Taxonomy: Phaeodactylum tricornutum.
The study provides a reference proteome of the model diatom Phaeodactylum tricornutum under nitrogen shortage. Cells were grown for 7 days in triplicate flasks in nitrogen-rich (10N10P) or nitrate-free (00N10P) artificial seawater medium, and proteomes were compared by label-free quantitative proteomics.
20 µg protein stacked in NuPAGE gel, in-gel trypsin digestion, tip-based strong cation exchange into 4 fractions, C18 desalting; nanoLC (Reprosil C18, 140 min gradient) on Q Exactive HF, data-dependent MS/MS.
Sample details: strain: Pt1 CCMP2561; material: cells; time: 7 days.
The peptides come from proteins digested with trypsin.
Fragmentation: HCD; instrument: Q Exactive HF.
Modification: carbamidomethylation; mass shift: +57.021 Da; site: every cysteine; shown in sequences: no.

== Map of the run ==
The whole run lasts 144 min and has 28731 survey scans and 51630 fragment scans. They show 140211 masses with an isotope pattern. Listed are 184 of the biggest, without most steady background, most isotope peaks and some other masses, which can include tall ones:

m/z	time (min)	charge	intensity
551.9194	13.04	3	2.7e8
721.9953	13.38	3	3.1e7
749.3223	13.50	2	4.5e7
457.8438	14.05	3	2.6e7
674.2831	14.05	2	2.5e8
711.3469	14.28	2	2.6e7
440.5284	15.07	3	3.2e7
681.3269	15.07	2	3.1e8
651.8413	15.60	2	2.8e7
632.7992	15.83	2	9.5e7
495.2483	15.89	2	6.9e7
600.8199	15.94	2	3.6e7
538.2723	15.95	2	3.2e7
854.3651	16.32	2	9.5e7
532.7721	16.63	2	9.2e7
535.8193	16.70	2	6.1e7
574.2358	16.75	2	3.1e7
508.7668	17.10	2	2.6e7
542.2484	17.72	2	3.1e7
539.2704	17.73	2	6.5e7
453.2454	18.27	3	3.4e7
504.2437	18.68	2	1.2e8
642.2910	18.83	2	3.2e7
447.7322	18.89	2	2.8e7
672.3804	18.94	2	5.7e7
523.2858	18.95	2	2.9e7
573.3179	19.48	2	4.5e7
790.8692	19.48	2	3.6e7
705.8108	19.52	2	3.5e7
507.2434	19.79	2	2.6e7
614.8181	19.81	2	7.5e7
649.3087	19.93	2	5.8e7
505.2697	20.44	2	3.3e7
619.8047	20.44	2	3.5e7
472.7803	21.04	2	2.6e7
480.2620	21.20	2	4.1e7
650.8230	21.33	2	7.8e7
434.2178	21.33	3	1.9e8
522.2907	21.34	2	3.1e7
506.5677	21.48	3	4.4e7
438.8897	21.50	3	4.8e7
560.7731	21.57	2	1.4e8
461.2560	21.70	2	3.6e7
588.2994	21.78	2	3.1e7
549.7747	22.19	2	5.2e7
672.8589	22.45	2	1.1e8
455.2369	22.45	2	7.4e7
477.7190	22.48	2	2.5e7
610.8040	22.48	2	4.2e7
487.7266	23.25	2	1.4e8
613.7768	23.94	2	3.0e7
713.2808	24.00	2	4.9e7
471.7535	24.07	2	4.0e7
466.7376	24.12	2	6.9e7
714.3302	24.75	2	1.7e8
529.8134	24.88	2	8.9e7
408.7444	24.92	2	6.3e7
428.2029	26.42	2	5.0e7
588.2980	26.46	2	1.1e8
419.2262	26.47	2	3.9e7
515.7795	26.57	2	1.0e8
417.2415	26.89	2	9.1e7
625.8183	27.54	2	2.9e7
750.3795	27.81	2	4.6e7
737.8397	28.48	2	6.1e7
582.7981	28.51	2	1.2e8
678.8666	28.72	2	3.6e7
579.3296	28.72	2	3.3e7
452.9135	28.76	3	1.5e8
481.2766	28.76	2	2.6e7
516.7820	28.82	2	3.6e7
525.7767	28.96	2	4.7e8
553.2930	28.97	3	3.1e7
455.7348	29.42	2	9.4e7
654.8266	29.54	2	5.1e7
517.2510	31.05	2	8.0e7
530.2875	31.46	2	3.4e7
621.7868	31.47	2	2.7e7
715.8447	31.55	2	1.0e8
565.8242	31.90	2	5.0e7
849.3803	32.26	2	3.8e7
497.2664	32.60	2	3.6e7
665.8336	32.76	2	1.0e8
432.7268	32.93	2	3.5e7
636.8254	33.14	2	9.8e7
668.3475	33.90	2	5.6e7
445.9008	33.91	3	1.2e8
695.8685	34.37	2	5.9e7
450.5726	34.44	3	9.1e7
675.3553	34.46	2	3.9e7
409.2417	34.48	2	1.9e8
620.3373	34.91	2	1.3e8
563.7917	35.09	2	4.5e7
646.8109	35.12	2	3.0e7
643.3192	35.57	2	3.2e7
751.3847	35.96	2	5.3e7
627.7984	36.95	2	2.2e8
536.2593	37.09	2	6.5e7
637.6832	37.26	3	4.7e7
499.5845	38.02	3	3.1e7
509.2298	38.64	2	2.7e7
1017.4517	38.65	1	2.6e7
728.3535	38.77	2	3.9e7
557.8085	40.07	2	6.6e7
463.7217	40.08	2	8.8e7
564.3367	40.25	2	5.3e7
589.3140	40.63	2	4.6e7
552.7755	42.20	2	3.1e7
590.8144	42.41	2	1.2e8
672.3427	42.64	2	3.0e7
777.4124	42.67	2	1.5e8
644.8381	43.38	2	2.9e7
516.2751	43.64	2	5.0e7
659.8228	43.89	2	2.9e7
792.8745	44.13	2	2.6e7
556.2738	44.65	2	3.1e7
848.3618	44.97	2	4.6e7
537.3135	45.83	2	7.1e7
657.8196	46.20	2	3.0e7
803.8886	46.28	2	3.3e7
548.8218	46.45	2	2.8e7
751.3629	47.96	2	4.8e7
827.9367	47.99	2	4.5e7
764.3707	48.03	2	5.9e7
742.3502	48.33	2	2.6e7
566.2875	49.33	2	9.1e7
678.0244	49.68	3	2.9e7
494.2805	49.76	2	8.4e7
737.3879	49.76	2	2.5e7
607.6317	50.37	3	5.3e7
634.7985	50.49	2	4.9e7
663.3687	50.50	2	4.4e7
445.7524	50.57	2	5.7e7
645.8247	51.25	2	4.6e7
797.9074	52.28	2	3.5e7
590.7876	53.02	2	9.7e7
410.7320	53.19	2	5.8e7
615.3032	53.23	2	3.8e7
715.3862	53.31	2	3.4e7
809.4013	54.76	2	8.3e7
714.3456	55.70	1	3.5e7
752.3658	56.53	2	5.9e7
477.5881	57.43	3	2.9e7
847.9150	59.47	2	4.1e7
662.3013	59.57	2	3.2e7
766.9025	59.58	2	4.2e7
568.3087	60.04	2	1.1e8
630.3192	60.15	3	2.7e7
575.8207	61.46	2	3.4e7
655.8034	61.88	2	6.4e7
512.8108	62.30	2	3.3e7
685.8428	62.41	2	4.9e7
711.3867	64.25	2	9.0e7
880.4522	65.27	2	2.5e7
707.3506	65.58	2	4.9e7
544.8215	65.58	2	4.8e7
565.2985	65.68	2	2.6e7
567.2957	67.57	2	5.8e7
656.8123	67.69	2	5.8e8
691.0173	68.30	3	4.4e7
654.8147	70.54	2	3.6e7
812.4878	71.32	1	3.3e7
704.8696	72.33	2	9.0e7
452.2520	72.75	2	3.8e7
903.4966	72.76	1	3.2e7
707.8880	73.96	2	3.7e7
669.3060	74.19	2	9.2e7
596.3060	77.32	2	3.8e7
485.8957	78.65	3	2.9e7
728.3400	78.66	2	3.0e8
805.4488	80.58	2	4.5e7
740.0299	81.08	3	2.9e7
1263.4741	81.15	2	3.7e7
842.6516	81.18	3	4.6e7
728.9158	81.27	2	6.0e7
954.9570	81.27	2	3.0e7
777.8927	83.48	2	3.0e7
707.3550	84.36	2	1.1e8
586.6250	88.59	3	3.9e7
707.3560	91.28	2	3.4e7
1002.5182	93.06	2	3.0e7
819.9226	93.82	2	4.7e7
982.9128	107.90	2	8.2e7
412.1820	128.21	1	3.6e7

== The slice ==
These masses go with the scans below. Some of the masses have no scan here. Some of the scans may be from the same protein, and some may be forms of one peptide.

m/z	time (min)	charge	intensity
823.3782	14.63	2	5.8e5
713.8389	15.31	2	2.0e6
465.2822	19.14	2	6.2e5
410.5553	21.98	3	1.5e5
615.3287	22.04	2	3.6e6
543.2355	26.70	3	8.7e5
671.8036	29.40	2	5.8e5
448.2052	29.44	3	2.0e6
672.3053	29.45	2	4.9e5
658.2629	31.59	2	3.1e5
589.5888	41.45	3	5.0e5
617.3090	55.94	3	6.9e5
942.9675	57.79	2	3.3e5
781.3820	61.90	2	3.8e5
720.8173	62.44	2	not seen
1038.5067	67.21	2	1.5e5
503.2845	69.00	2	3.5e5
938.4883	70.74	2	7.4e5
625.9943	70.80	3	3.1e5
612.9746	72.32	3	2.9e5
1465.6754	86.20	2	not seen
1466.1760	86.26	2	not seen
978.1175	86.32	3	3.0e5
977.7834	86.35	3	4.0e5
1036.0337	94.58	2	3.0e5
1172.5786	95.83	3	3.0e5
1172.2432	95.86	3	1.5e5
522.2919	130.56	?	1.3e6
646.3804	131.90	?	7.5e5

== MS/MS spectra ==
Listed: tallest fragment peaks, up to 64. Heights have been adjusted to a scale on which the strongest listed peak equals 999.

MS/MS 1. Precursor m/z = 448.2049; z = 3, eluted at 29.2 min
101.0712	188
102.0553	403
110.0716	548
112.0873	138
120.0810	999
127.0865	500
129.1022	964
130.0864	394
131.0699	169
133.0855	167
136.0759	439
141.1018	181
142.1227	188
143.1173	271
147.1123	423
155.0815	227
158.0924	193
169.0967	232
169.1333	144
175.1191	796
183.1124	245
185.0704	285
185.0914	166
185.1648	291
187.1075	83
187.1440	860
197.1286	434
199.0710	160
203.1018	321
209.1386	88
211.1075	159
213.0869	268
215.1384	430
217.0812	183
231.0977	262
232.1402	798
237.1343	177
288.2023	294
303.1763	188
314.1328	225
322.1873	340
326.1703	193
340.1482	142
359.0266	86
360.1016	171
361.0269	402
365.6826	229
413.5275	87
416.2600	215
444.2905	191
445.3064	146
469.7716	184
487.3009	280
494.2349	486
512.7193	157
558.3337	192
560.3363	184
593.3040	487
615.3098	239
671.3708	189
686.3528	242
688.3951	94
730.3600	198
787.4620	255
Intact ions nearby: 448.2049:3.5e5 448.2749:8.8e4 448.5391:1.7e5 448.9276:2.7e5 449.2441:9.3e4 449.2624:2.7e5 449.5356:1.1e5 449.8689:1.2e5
Candidate: GPDEDVHVFDGR (90%)
Fragment matches: y1 175.1191, y2 232.1402, y4 494.2349, y5 593.3040, y6 730.3600, y6 2+ 365.6826, b2 155.0815, y1-NH3 158.0924, a2 127.0865, internal-DED 360.1016, immonium E 102.0553, immonium H 110.0716, immonium R-NH3 112.0873, immonium F 120.0810

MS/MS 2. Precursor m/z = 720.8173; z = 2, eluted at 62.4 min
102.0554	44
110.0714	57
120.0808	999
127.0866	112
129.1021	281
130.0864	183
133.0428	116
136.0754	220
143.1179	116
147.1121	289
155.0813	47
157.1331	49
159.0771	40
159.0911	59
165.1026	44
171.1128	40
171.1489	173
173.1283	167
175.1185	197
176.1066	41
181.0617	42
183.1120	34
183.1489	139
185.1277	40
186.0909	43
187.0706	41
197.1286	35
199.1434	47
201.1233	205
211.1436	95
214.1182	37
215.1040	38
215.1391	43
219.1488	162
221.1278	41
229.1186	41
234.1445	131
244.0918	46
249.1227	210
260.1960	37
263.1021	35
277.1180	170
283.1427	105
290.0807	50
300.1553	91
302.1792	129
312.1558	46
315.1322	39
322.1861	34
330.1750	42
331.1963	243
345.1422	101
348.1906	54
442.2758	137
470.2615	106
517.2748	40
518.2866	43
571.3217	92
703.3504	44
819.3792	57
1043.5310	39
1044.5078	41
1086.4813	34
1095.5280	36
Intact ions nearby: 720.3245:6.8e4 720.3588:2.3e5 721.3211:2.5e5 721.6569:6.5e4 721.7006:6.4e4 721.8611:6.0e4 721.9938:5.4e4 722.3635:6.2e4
Candidate: VFCECIDWPSK (50%); alternatively something unlisted (50%)
Fragment matches: y1 147.1121, y2 234.1445, y3 331.1963, y4 517.2748, y1-H2O 129.1021, y1-NH3 130.0864, a2 219.1488, immonium E 102.0554, immonium F 120.0808, immonium C(cam) 133.0428, immonium W 159.0911

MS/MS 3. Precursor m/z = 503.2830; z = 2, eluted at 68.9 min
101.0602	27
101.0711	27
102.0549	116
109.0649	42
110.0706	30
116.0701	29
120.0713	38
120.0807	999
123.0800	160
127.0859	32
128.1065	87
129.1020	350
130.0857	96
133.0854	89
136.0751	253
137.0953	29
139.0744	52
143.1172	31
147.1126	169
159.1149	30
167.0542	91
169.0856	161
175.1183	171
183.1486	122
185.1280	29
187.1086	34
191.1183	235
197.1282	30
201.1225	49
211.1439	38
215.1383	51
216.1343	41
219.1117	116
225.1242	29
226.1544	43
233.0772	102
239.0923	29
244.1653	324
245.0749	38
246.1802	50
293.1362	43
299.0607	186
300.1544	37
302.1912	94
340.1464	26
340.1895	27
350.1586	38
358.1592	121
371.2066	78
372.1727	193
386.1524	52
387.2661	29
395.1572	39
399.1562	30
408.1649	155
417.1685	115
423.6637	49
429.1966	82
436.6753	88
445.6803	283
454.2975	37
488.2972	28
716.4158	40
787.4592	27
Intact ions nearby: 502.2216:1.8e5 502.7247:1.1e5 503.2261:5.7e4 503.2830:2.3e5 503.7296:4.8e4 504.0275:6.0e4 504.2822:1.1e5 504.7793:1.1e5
Candidate: FAALDELVK (95%)
Fragment matches: y1 147.1126, y2 246.1802, y6 716.4158, y7 787.4592, b2 219.1117, y1-H2O 129.1020, y1-NH3 130.0857, a2 191.1183, internal-ALD 300.1544, internal-LDE-H2O 340.1464, internal-LDE 358.1592, internal-ALDE 429.1966, immonium E 102.0549, immonium F 120.0807

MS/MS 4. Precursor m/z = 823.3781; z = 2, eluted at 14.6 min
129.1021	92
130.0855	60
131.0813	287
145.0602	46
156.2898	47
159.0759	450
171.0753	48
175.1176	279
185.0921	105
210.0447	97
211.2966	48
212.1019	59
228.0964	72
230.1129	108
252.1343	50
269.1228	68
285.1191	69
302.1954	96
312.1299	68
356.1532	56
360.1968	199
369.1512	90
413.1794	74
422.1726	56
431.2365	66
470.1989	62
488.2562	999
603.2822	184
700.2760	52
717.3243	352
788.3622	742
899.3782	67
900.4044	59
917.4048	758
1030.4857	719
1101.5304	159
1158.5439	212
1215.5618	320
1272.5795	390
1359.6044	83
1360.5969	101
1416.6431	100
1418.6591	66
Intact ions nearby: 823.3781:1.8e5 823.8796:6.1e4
Candidate: SAAGSGGGALEANDGAGGAR (99%)
Fragment matches: y1 175.1176, y4 360.1968, y5 431.2365, y6 488.2562, y7 603.2822, y8 717.3243, y9 788.3622, y10 917.4048, y11 1030.4857, y12 1101.5304, y13 1158.5439, y14 1215.5618, y15 1272.5795, y17 1416.6431, b2 159.0759, b3 230.1129, b3-H2O 212.1019, b4-H2O 269.1228, b5-H2O 356.1532, b6-H2O 413.1794, b7-H2O 470.1989, a2 131.0813, internal-GS 145.0602

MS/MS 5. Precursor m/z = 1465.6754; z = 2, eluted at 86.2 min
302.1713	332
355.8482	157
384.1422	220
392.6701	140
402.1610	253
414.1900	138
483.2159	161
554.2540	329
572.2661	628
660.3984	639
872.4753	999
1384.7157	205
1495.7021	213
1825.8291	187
Candidate: DGTGAVAIVCCPTDQGYYEPDTSALLR via the M+1 peak (60%); alternatively something unlisted (40%)
Fragment matches: y6 660.3984, y8 872.4753, y16 1825.8291, b5 402.1610, b7 572.2661, y13-NH3 1495.7021, b5-H2O 384.1422, b6-H2O 483.2159, b7-H2O 554.2540

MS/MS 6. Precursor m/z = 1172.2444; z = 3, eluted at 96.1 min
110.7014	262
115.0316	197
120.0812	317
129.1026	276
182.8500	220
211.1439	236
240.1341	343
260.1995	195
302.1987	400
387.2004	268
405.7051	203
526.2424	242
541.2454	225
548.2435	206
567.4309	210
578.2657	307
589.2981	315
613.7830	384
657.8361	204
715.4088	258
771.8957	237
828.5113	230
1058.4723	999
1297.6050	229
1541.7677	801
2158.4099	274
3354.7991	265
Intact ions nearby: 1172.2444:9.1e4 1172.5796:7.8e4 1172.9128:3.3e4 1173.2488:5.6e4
Candidate: IPSGQM[+15.9949]WAGNPAAFVSELTPDEKEDIQQQALK (60%); alternatively something unlisted (40%)
Fragment matches: y2 260.1995, y6 715.4088, y13 1541.7677, b2 211.1439, b10 1058.4723, b13 1297.6050, y1-H2O 129.1026, internal-PAA 240.1341, internal-PAAF 387.2004, immonium F 120.0812

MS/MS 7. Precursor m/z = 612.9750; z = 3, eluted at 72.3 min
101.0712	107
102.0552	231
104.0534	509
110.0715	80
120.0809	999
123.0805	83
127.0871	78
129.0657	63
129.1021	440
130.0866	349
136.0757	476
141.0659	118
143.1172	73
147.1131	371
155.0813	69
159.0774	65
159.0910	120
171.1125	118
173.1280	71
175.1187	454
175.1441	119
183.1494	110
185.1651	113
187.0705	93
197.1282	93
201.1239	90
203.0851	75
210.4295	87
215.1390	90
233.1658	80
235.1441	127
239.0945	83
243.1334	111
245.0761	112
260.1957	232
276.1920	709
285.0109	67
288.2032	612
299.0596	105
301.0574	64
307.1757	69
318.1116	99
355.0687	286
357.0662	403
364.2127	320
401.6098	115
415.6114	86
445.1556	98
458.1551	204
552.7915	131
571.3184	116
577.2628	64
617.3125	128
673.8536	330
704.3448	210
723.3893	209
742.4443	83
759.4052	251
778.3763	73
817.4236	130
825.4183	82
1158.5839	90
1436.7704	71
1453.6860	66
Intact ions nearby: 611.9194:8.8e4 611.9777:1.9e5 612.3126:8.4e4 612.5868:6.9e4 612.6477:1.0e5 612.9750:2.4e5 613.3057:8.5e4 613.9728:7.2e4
Candidate: ADMAVLEYVDRPGEIR via the M+3 peak (90%)
Fragment matches: y1 175.1187, y2 288.2032, y5 571.3184, y6 2+ 364.2127, y9 2+ 552.7915, y10 2+ 617.3125, y11 2+ 673.8536, y12 2+ 723.3893, b2 187.0705, b3 318.1116, y7-NH3 825.4183, a2 159.0774, immonium E 102.0552, immonium M 104.0534, immonium Y 136.0757

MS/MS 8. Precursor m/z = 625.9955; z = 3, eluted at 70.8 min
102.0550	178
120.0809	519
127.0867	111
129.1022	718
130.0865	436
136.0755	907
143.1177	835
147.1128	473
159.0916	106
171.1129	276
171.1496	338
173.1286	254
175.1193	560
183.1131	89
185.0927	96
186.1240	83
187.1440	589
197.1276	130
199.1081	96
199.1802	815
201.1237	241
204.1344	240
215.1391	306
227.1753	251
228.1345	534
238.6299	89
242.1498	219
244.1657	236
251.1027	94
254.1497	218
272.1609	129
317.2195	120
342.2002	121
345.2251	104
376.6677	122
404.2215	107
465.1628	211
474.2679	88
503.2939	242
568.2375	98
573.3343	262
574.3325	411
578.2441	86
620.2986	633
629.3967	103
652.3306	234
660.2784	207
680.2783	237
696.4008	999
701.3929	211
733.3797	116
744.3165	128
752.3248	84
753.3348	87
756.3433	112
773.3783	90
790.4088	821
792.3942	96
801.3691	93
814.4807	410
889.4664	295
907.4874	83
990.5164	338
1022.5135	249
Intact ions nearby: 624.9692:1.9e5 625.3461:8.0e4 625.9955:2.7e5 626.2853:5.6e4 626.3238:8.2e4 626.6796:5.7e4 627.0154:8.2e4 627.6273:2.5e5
Candidate: ITESDNILTVGLSEQTR (99%)
Fragment matches: y1 175.1193, y3 404.2215, y5 620.2986, y6 733.3797, y7 790.4088, y8 889.4664, y9 990.5164, b2 215.1391, b6 660.2784, b7 773.3783, b2-H2O 197.1276, b7-NH3 756.3433, a2 187.1440, immonium E 102.0550

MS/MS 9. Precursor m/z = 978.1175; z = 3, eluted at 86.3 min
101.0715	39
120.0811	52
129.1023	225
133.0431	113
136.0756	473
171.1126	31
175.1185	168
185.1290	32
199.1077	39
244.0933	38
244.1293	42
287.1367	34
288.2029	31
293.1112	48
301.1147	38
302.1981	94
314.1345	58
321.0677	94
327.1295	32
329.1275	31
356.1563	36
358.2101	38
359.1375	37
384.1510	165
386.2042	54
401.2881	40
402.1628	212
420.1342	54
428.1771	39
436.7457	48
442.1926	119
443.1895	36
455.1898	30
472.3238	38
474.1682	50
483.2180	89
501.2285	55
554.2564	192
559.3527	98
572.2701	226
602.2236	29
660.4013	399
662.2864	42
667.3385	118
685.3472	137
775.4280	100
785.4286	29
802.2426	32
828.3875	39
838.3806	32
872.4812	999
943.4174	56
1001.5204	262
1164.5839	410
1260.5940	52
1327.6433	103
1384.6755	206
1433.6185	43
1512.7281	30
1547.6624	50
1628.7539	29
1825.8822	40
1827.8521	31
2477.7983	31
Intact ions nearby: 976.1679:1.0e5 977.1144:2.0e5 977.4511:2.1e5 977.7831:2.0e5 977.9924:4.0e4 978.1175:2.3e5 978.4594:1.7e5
Candidate: DGTGAVAIVCCPTDQGYYEPDTSALLR via the M+3 peak (98%)
Fragment matches: y1 175.1185, y2 288.2029, y3 401.2881, y4 472.3238, y5 559.3527, y6 660.4013, y7 775.4280, y8 872.4812, y8 2+ 436.7457, y9 1001.5204, y10 1164.5839, y11 1327.6433, y12 1384.6755, y13 1512.7281, y16 1825.8822, b5 402.1628, b6 501.2285, b7 572.2701, b8 685.3472, b5-H2O 384.1510, b6-H2O 483.2180, b7-H2O 554.2564, b8-H2O 667.3385, internal-AV 171.1126, internal-AI 185.1290, internal-PT 199.1077, internal-DQ 244.0933, internal-GTGA 287.1367, internal-YE 293.1112, internal-DQG 301.1147, internal-PTD 314.1345, internal-CC 321.0677, internal-CPT 359.1375, internal-VCC 420.1342, internal-PTDQ 442.1926, immonium Q 101.0715, immonium C(cam) 133.0431, immonium Y 136.0756

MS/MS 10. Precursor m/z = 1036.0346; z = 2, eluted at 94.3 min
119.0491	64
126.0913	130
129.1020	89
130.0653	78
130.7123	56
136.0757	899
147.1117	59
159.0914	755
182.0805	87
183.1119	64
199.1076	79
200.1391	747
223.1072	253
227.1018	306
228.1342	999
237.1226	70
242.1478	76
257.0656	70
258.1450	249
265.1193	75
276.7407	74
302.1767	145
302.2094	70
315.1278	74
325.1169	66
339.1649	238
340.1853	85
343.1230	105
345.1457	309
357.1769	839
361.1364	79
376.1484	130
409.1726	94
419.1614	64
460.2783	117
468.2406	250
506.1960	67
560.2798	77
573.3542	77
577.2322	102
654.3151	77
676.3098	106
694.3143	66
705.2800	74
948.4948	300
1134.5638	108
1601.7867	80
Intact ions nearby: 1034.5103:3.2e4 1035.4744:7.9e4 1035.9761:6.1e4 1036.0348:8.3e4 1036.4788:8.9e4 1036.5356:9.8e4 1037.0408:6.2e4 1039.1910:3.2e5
Candidate: NIELPELQGEPYDIAIEK (90%)
Fragment matches: y1 147.1117, y4 460.2783, y5 573.3542, y8 948.4948, y10 1134.5638, y14 1601.7867, b2 228.1342, b3 357.1769, y1-H2O 129.1020, y2-H2O 258.1450, b3-H2O 339.1649, a2 200.1391, internal-PE-CO 199.1076, internal-PE 227.1018, internal-LQ 242.1478, internal-QGE 315.1278, internal-ELP 340.1853, internal-PYD 376.1484, internal-PELQ 468.2406, immonium Y 136.0757

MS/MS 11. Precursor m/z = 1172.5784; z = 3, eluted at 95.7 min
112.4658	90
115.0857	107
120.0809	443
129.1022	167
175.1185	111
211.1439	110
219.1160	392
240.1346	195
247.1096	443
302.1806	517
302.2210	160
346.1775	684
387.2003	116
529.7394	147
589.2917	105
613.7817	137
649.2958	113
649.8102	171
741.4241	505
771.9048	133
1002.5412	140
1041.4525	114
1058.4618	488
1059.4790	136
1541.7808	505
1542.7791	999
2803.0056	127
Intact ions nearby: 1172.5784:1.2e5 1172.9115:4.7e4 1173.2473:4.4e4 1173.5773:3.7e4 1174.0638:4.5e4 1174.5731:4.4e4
Candidate: IPSGQM[+15.9949]WAGNPAAFVSELTPDEKEDIQQQALK via the M+1 peak (60%); alternatively something unlisted (40%)
Fragment matches: y13 1541.7808, b2 211.1439, b10 1058.4618, y1-H2O 129.1022, b10-NH3 1041.4525, internal-PAA 240.1346, internal-PAAF 387.2003, immonium F 120.0809, y13 13C 1542.7791

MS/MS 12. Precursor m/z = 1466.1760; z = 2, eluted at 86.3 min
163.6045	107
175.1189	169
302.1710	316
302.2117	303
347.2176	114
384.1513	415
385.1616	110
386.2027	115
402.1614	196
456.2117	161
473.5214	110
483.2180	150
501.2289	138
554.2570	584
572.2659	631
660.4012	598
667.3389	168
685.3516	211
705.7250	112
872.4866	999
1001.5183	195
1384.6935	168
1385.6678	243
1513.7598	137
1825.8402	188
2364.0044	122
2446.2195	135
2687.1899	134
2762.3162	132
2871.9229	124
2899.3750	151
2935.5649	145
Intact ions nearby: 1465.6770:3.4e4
Candidate: DGTGAVAIVCCPTDQGYYEPDTSALLR via the M+2 peak (90%)
Fragment matches: y1 175.1189, y6 660.4012, y8 872.4866, y9 1001.5183, y16 1825.8402, b5 402.1614, b6 501.2289, b7 572.2659, b8 685.3516, b5-H2O 384.1513, b6-H2O 483.2180, b7-H2O 554.2570, b8-H2O 667.3389

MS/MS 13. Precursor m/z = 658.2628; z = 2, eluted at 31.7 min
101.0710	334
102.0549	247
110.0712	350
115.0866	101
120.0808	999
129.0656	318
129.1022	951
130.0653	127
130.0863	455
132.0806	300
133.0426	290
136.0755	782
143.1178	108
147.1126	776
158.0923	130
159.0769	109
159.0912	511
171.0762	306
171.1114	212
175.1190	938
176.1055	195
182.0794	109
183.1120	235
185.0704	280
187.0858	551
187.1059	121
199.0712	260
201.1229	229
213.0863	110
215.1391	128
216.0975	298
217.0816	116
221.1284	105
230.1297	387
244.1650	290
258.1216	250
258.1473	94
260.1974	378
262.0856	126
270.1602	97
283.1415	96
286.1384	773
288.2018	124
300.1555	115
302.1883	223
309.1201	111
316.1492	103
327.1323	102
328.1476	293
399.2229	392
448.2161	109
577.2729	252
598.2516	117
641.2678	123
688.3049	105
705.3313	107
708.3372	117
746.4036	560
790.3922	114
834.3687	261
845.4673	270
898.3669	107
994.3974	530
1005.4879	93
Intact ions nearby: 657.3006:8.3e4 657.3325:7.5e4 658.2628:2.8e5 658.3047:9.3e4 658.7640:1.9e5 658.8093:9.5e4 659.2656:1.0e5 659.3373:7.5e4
Candidate: AWCEQGFM[+15.9949]DR (50%); alternatively something unlisted (50%)
Fragment matches: y1 175.1190, y5 641.2678, y7 898.3669, b2 258.1216, y1-NH3 158.0923, y5-CH4SO 577.2729, y6-CH4SO 705.3313, y7-CH4SO 834.3687, a2 230.1297, immonium Q 101.0710, immonium E 102.0549, immonium F 120.0808, immonium C(cam) 133.0426, immonium W 159.0912

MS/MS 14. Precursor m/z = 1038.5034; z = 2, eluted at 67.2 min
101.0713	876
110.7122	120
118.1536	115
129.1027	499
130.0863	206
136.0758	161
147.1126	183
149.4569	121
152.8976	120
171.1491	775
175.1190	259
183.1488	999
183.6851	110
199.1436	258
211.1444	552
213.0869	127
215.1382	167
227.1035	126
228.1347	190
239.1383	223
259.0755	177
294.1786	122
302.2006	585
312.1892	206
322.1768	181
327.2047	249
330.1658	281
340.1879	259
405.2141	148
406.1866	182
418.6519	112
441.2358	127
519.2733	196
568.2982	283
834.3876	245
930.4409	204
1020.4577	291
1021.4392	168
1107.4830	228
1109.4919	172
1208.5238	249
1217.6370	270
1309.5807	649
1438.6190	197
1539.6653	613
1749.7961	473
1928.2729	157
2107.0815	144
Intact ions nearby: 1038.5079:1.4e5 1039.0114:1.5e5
Candidate: VVQPITETTSGEWEIACR (99%)
Fragment matches: y1 175.1190, y3 406.1866, y4 519.2733, y6 834.3876, y8 1020.4577, y9 1107.4830, y10 1208.5238, y11 1309.5807, y12 1438.6190, y13 1539.6653, y15 1749.7961, b2 199.1436, b3 327.2047, y16-H2O 2+ 930.4409, a2 171.1491, internal-PIT-H2O 294.1786, internal-PIT 312.1892, internal-PITE 441.2358, immonium Q 101.0713

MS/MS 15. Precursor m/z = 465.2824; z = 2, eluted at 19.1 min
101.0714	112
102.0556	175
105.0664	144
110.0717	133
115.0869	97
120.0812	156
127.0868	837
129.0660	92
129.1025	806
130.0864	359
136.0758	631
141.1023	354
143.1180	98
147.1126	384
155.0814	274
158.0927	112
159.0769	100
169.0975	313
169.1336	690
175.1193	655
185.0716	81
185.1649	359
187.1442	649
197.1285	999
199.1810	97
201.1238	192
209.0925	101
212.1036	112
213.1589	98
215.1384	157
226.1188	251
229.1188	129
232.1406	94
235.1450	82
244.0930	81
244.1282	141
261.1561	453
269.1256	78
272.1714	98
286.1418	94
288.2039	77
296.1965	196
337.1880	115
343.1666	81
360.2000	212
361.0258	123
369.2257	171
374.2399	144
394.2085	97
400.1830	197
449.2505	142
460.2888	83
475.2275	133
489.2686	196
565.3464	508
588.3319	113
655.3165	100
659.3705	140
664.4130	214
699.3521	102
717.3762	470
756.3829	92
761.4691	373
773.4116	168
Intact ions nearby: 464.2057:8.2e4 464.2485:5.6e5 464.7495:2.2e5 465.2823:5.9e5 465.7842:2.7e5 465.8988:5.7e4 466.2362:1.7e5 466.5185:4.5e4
Candidate: PAPVVPPPR (99%)
Fragment matches: y1 175.1193, y2 272.1714, y3 369.2257, y5 565.3464, y6 664.4130, y7 761.4691, b2 169.0975, y1-NH3 158.0927, y4-NH3 449.2505, a2 141.1023

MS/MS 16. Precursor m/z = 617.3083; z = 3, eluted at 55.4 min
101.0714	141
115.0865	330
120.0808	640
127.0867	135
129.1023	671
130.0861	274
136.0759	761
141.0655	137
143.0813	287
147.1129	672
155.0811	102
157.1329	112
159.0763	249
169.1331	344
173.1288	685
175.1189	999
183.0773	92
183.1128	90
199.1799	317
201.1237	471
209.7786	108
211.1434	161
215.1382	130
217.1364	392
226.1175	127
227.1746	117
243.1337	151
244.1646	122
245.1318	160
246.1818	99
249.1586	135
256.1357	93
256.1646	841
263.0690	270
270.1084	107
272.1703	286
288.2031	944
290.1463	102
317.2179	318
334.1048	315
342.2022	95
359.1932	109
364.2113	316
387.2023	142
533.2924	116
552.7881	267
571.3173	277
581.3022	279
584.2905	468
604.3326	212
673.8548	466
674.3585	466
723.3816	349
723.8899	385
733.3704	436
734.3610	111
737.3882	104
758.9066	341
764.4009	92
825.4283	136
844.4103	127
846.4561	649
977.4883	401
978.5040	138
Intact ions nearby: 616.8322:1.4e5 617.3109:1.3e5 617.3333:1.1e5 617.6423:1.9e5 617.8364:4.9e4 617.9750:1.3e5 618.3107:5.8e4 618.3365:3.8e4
Candidate: ADM[+15.9949]AVLEYVDRPGEIR (99%)
Fragment matches: y1 175.1189, y2 288.2031, y5 571.3173, y6 2+ 364.2113, y9 2+ 552.7881, y11 2+ 673.8548, y12 2+ 723.3816, y13 2+ 758.9066, b3 334.1048, y7-NH3 825.4283, b3-CH4SO 270.1084, a2 159.0763, internal-VLE 342.2022, immonium Y 136.0759, y11 2+ 13C 674.3585, y12 2+ 13C 723.8899
Looks chimeric with: AALMLEATDAVK, 2+, precursor 616.83. Ions: b2 143.0813, y1 147.1129, y2 246.1818, b3 256.1646, y3 317.2179, b4 387.2023, y5 533.2924, y7 733.3704, y8 846.4561, y9 977.4883

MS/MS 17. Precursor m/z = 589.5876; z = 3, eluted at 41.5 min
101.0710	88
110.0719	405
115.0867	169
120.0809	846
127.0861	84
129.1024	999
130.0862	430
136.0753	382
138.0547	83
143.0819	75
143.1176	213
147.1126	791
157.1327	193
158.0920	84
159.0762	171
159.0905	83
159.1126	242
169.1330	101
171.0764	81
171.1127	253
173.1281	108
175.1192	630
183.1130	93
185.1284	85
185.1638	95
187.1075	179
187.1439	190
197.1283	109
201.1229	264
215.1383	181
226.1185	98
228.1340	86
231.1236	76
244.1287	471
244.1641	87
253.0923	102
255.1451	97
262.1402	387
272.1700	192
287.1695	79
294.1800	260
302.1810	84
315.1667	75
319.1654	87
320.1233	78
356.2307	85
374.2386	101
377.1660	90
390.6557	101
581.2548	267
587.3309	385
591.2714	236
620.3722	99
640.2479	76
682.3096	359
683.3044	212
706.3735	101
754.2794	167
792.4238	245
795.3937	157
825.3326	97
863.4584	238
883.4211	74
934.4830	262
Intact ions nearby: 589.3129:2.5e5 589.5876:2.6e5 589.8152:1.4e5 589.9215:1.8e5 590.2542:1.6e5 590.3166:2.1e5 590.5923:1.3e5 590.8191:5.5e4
Candidate: CGHDGLNAM[+15.9949]LTGFDDK (99%)
Fragment matches: y1 147.1126, y2 262.1402, y3 377.1660, y5 581.2548, y6 682.3096, y7 795.3937, b6 640.2479, b7 754.2794, b8 825.3326, y1-H2O 129.1024, y1-NH3 130.0862, y2-H2O 244.1287, internal-GFD 320.1233, immonium H 110.0719, immonium F 120.0809
Looks chimeric with: SGVAAGDFVQVK, 2+, precursor 589.31. Ions: b4 315.1667, y3 374.2386, y5 620.3722, y7 792.4238, y8 863.4584

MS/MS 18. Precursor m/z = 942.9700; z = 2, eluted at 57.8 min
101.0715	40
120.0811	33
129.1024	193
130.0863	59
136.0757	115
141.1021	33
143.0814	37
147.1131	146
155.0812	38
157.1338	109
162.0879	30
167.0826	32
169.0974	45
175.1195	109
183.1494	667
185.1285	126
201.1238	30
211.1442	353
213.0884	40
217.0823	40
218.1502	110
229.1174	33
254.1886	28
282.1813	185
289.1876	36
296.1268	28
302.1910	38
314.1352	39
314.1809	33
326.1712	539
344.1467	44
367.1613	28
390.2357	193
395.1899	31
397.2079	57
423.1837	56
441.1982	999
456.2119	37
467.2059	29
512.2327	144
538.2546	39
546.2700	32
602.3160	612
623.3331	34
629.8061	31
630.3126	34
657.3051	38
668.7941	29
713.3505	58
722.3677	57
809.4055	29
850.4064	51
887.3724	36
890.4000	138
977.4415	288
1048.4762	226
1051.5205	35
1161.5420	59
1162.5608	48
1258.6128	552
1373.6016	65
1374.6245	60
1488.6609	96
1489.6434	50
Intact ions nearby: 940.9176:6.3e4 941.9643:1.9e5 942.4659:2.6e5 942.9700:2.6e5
Candidate: IAPLDDPLASCQPDTAAK via the M+2 peak (99%)
Fragment matches: y1 147.1131, y2 218.1502, y3 289.1876, y4 390.2357, y6 602.3160, y8 890.4000, y9 977.4415, y10 1048.4762, y12 1258.6128, y12 2+ 629.8061, y14 1488.6609, b2 185.1285, b3 282.1813, b7 722.3677, y1-H2O 129.1024, y1-NH3 130.0863, y2-NH3 201.1238, y7-NH3 713.3505, a2 157.1338, a3 254.1886, internal-AP-CO 141.1021, internal-AA 143.0814, internal-AP 169.0974, internal-PL-CO 183.1494, internal-PL 211.1442, internal-DP 213.0884, internal-DT 217.0823, internal-LD 229.1174, internal-PDT-H2O 296.1268, internal-PDT 314.1352, internal-PLD 326.1712, internal-LDD 344.1467, internal-APLD 397.2079, internal-PLDD 441.1982, internal-PDTAA 456.2119, internal-PLDDP 538.2546, internal-PLASCQ 657.3051, immonium Q 101.0715, y12 2+ 13C 630.3126

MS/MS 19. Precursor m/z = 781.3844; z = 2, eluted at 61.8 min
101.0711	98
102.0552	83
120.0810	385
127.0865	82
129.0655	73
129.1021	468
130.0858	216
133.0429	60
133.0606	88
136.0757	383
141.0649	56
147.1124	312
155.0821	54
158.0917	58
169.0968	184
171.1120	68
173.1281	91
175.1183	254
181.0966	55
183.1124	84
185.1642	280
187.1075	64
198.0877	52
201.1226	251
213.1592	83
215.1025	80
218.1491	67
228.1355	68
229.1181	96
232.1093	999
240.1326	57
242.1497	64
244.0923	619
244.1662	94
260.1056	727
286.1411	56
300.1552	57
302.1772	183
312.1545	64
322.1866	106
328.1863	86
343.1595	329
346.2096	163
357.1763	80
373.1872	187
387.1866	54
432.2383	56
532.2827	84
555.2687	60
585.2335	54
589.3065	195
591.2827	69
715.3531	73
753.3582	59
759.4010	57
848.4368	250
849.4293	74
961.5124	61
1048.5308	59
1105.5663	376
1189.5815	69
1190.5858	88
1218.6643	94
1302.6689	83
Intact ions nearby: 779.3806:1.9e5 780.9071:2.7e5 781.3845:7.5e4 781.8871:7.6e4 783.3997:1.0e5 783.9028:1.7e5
Candidate: CVIVEDSGIGWGAAK (99%)
Fragment matches: y1 147.1124, y2 218.1491, y4 346.2096, y5 532.2827, y6 589.3065, y8 759.4010, y12 1189.5815, y13 1302.6689, b2 260.1056, b3 373.1872, y1-H2O 129.1021, y1-NH3 130.0858, y2-NH3 201.1226, a1 133.0429, a2 232.1093, internal-GIG 228.1355, immonium E 102.0552, y12 13C 1190.5858

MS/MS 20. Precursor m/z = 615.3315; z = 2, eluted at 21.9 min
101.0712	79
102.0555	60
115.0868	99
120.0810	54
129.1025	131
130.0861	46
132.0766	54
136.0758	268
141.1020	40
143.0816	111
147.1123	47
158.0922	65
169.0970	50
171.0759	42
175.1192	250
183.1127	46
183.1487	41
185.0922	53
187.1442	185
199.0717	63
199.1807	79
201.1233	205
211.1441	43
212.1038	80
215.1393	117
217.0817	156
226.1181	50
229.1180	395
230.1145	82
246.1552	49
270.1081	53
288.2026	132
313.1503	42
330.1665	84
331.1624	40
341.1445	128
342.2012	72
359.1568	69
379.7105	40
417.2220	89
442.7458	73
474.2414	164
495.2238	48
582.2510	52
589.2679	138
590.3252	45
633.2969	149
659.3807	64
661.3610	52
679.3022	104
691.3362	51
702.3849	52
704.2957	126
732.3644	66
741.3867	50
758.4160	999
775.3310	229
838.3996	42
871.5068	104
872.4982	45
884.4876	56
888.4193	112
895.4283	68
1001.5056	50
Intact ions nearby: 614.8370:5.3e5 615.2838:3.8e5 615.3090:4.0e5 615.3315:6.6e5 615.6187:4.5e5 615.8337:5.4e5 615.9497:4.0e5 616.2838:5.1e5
Candidate: AASELPATASGVR (90%)
Fragment matches: y1 175.1192, y6 590.3252, y7 661.3610, y8 758.4160, y8 2+ 379.7105, y9 871.5068, b2 143.0816, b3 230.1145, b4 359.1568, b8 741.3867, y1-NH3 158.0922, b3-H2O 212.1038, b4-H2O 341.1445, a2 115.0868, a4 331.1624, internal-SEL 330.1665, immonium E 102.0555

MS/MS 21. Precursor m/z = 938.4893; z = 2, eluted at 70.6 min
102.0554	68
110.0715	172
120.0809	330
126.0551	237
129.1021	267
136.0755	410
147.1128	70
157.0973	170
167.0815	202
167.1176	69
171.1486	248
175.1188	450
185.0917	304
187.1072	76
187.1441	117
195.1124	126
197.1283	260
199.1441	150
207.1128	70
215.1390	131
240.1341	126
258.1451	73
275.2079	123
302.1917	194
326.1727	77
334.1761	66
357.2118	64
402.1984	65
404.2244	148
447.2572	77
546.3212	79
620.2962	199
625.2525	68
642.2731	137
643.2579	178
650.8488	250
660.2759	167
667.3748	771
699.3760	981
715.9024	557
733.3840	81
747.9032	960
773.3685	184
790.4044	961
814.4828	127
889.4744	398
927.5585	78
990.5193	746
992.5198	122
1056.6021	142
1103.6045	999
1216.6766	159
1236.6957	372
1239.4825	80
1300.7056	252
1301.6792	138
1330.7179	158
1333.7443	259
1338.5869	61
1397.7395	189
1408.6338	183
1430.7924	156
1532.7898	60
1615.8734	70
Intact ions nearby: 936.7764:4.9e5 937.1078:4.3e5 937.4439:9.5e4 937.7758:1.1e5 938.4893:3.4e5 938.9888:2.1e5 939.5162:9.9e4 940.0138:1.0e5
The same neutral mass as scan 8, at another charge and at about the same time. Shared peaks include scan 8's b7, y1, y3, y5, y6, y7, y8 and y9.
Candidate: ITESDNILTVGLSEQTR (99%)
Fragment matches: y1 175.1188, y3 404.2244, y5 620.2962, y6 733.3840, y7 790.4044, y8 889.4744, y9 990.5193, y10 1103.6045, y14 1532.7898, b2 215.1390, b7 773.3685, b2-H2O 197.1283, b3-H2O 326.1727, b6-H2O 642.2731, b6-NH3 643.2579, a2 187.1441, internal-TVG-H2O 240.1341, internal-TVG 258.1451, internal-VGLS 357.2118, immonium E 102.0554

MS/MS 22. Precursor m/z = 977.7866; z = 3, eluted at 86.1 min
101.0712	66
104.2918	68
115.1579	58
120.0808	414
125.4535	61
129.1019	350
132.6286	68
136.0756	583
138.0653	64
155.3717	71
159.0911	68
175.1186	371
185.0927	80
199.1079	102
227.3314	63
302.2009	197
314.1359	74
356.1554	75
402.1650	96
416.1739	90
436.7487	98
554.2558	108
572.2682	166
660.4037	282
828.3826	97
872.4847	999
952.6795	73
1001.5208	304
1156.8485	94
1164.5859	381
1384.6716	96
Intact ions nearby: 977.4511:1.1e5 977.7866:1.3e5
Candidate: DGTGAVAIVCCPTDQGYYEPDTSALLR via the M+2 peak (90%)
Fragment matches: y1 175.1186, y6 660.4037, y8 872.4847, y8 2+ 436.7487, y9 1001.5208, y10 1164.5859, y12 1384.6716, b5 402.1650, b7 572.2682, b7-H2O 554.2558, internal-PT 199.1079, internal-PTD 314.1359, immonium Q 101.0712, immonium Y 136.0756

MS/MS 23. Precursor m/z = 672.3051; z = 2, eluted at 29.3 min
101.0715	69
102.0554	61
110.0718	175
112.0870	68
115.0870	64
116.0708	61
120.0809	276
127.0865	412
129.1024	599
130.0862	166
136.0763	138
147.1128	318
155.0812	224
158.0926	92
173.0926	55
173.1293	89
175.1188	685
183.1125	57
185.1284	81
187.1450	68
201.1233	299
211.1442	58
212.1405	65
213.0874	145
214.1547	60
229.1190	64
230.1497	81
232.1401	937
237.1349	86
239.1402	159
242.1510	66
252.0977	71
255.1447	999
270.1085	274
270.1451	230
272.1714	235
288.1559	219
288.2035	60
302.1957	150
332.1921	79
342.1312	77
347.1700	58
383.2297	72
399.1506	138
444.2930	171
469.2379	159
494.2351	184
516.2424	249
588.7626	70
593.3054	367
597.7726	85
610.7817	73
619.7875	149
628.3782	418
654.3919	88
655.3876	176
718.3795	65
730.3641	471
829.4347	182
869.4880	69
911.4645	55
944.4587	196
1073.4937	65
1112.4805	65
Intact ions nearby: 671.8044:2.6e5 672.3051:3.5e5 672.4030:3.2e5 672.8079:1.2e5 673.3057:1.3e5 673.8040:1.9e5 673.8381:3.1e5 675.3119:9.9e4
Candidate: GPDEDVHVFDGR via the M+1 peak (99%)
Fragment matches: y1 175.1188, y2 232.1401, y3 347.1700, y4 494.2351, y5 593.3054, y6 730.3641, y7 829.4347, y8 944.4587, y9 1073.4937, b2 155.0812, b3 270.1085, b4 399.1506, y1-NH3 158.0926, b3-H2O 252.0977, a2 127.0865, internal-PD 213.0874, internal-VH 237.1349, internal-PDE 342.1312, immonium E 102.0554, immonium H 110.0718, immonium R-NH3 112.0870, immonium F 120.0809

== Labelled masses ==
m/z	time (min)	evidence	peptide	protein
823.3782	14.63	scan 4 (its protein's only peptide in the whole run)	SAAGSGGGALEANDGAGGAR	PHATRDRAFT_17300 (rests on one peptide)
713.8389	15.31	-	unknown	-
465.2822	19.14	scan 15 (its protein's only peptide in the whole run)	PAPVVPPPR	Immune mapped protein 2 N-terminal domain-containing protein (A0A8J9S891) (rests on one peptide)
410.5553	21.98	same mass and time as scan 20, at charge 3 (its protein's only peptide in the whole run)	AASELPATASGVR	Glutathione peroxidase (B7GE81) (rests on one peptide)
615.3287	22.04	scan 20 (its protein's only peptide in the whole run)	AASELPATASGVR	Glutathione peroxidase (B7GE81) (rests on one peptide)
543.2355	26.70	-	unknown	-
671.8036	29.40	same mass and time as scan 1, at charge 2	GPDEDVHVFDGR	XTP/dITP diphosphatase (A0A8J9X8L7)
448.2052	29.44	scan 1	GPDEDVHVFDGR	XTP/dITP diphosphatase (A0A8J9X8L7)
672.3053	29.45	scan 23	GPDEDVHVFDGR via the M+1 peak	XTP/dITP diphosphatase (A0A8J9X8L7)
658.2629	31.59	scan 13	AWCEQGFM[+15.9949]DR (uncertain)	carbonic anhydrase (B7FUE9), if the peptide is right
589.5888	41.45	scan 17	CGHDGLNAM[+15.9949]LTGFDDK	XTP/dITP diphosphatase (A0A8J9X8L7)
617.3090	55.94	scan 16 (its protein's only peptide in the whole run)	ADM[+15.9949]AVLEYVDRPGEIR	50S ribosomal protein L17 (A0A8J9SSD4) (rests on one peptide)
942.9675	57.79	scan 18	IAPLDDPLASCQPDTAAK via the M+2 peak	carbonic anhydrase (B7FUE9)
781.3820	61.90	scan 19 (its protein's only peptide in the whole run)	CVIVEDSGIGWGAAK	Uncharacterized protein (A0A8J9X3Z9) (rests on one peptide)
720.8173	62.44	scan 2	VFCECIDWPSK (only a guess)	carbonic anhydrase (B7FUE9), if the peptide is right
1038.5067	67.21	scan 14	VVQPITETTSGEWEIACR	carbonic anhydrase (B7FUE9)
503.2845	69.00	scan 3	FAALDELVK	ENTH domain-containing protein (B7FYF4)
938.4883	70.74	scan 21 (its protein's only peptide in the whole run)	ITESDNILTVGLSEQTR	rpl6 (rests on one peptide)
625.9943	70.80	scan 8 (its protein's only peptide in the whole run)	ITESDNILTVGLSEQTR	rpl6 (rests on one peptide)
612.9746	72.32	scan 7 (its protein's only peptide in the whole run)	ADMAVLEYVDRPGEIR via the M+3 peak	50S ribosomal protein L17 (A0A8J9SSD4) (rests on one peptide)
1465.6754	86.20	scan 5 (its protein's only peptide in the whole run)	DGTGAVAIVCCPTDQGYYEPDTSALLR via the M+1 peak (uncertain)	Glutathione peroxidase (B7GE81), if the peptide is right (rests on one peptide)
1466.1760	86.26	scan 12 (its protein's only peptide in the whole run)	DGTGAVAIVCCPTDQGYYEPDTSALLR via the M+2 peak	Glutathione peroxidase (B7GE81) (rests on one peptide)
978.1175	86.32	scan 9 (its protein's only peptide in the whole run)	DGTGAVAIVCCPTDQGYYEPDTSALLR via the M+3 peak	Glutathione peroxidase (B7GE81) (rests on one peptide)
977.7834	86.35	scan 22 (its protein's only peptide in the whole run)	DGTGAVAIVCCPTDQGYYEPDTSALLR via the M+2 peak	Glutathione peroxidase (B7GE81) (rests on one peptide)
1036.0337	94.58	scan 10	NIELPELQGEPYDIAIEK	XTP/dITP diphosphatase (A0A8J9X8L7)
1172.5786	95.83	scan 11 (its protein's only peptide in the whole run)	IPSGQM[+15.9949]WAGNPAAFVSELTPDEKEDIQQQALK via the M+1 peak (uncertain)	Gamma carbonic anhydrase (A0A8J9T3R0), if the peptide is right (rests on one peptide)
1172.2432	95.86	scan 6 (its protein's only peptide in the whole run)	IPSGQM[+15.9949]WAGNPAAFVSELTPDEKEDIQQQALK (uncertain)	Gamma carbonic anhydrase (A0A8J9T3R0), if the peptide is right (rests on one peptide)
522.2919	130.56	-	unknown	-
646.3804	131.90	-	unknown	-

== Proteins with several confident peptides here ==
- Scans 1, 10, 17 and 23: 3 peptides of XTP/dITP diphosphatase (PTTT1_LOCUS43441, A0A8J9X8L7). These scans cover residues 36-53, 92-107 and 120-131 of its 197 residues.
- Scans 9, 12, 20 and 22: 2 peptides of Glutathione peroxidase (PHATRDRAFT_50476, B7GE81). These scans cover residues 144-156 and 233-259 of its 383 residues. Scan 5 may belong here too.
- Scans 14 and 18: 2 peptides of carbonic anhydrase (PHATRDRAFT_54251, B7FUE9). These scans cover residues 139-156 and 439-456 of its 519 residues. Scans 2 and 13 may belong here too.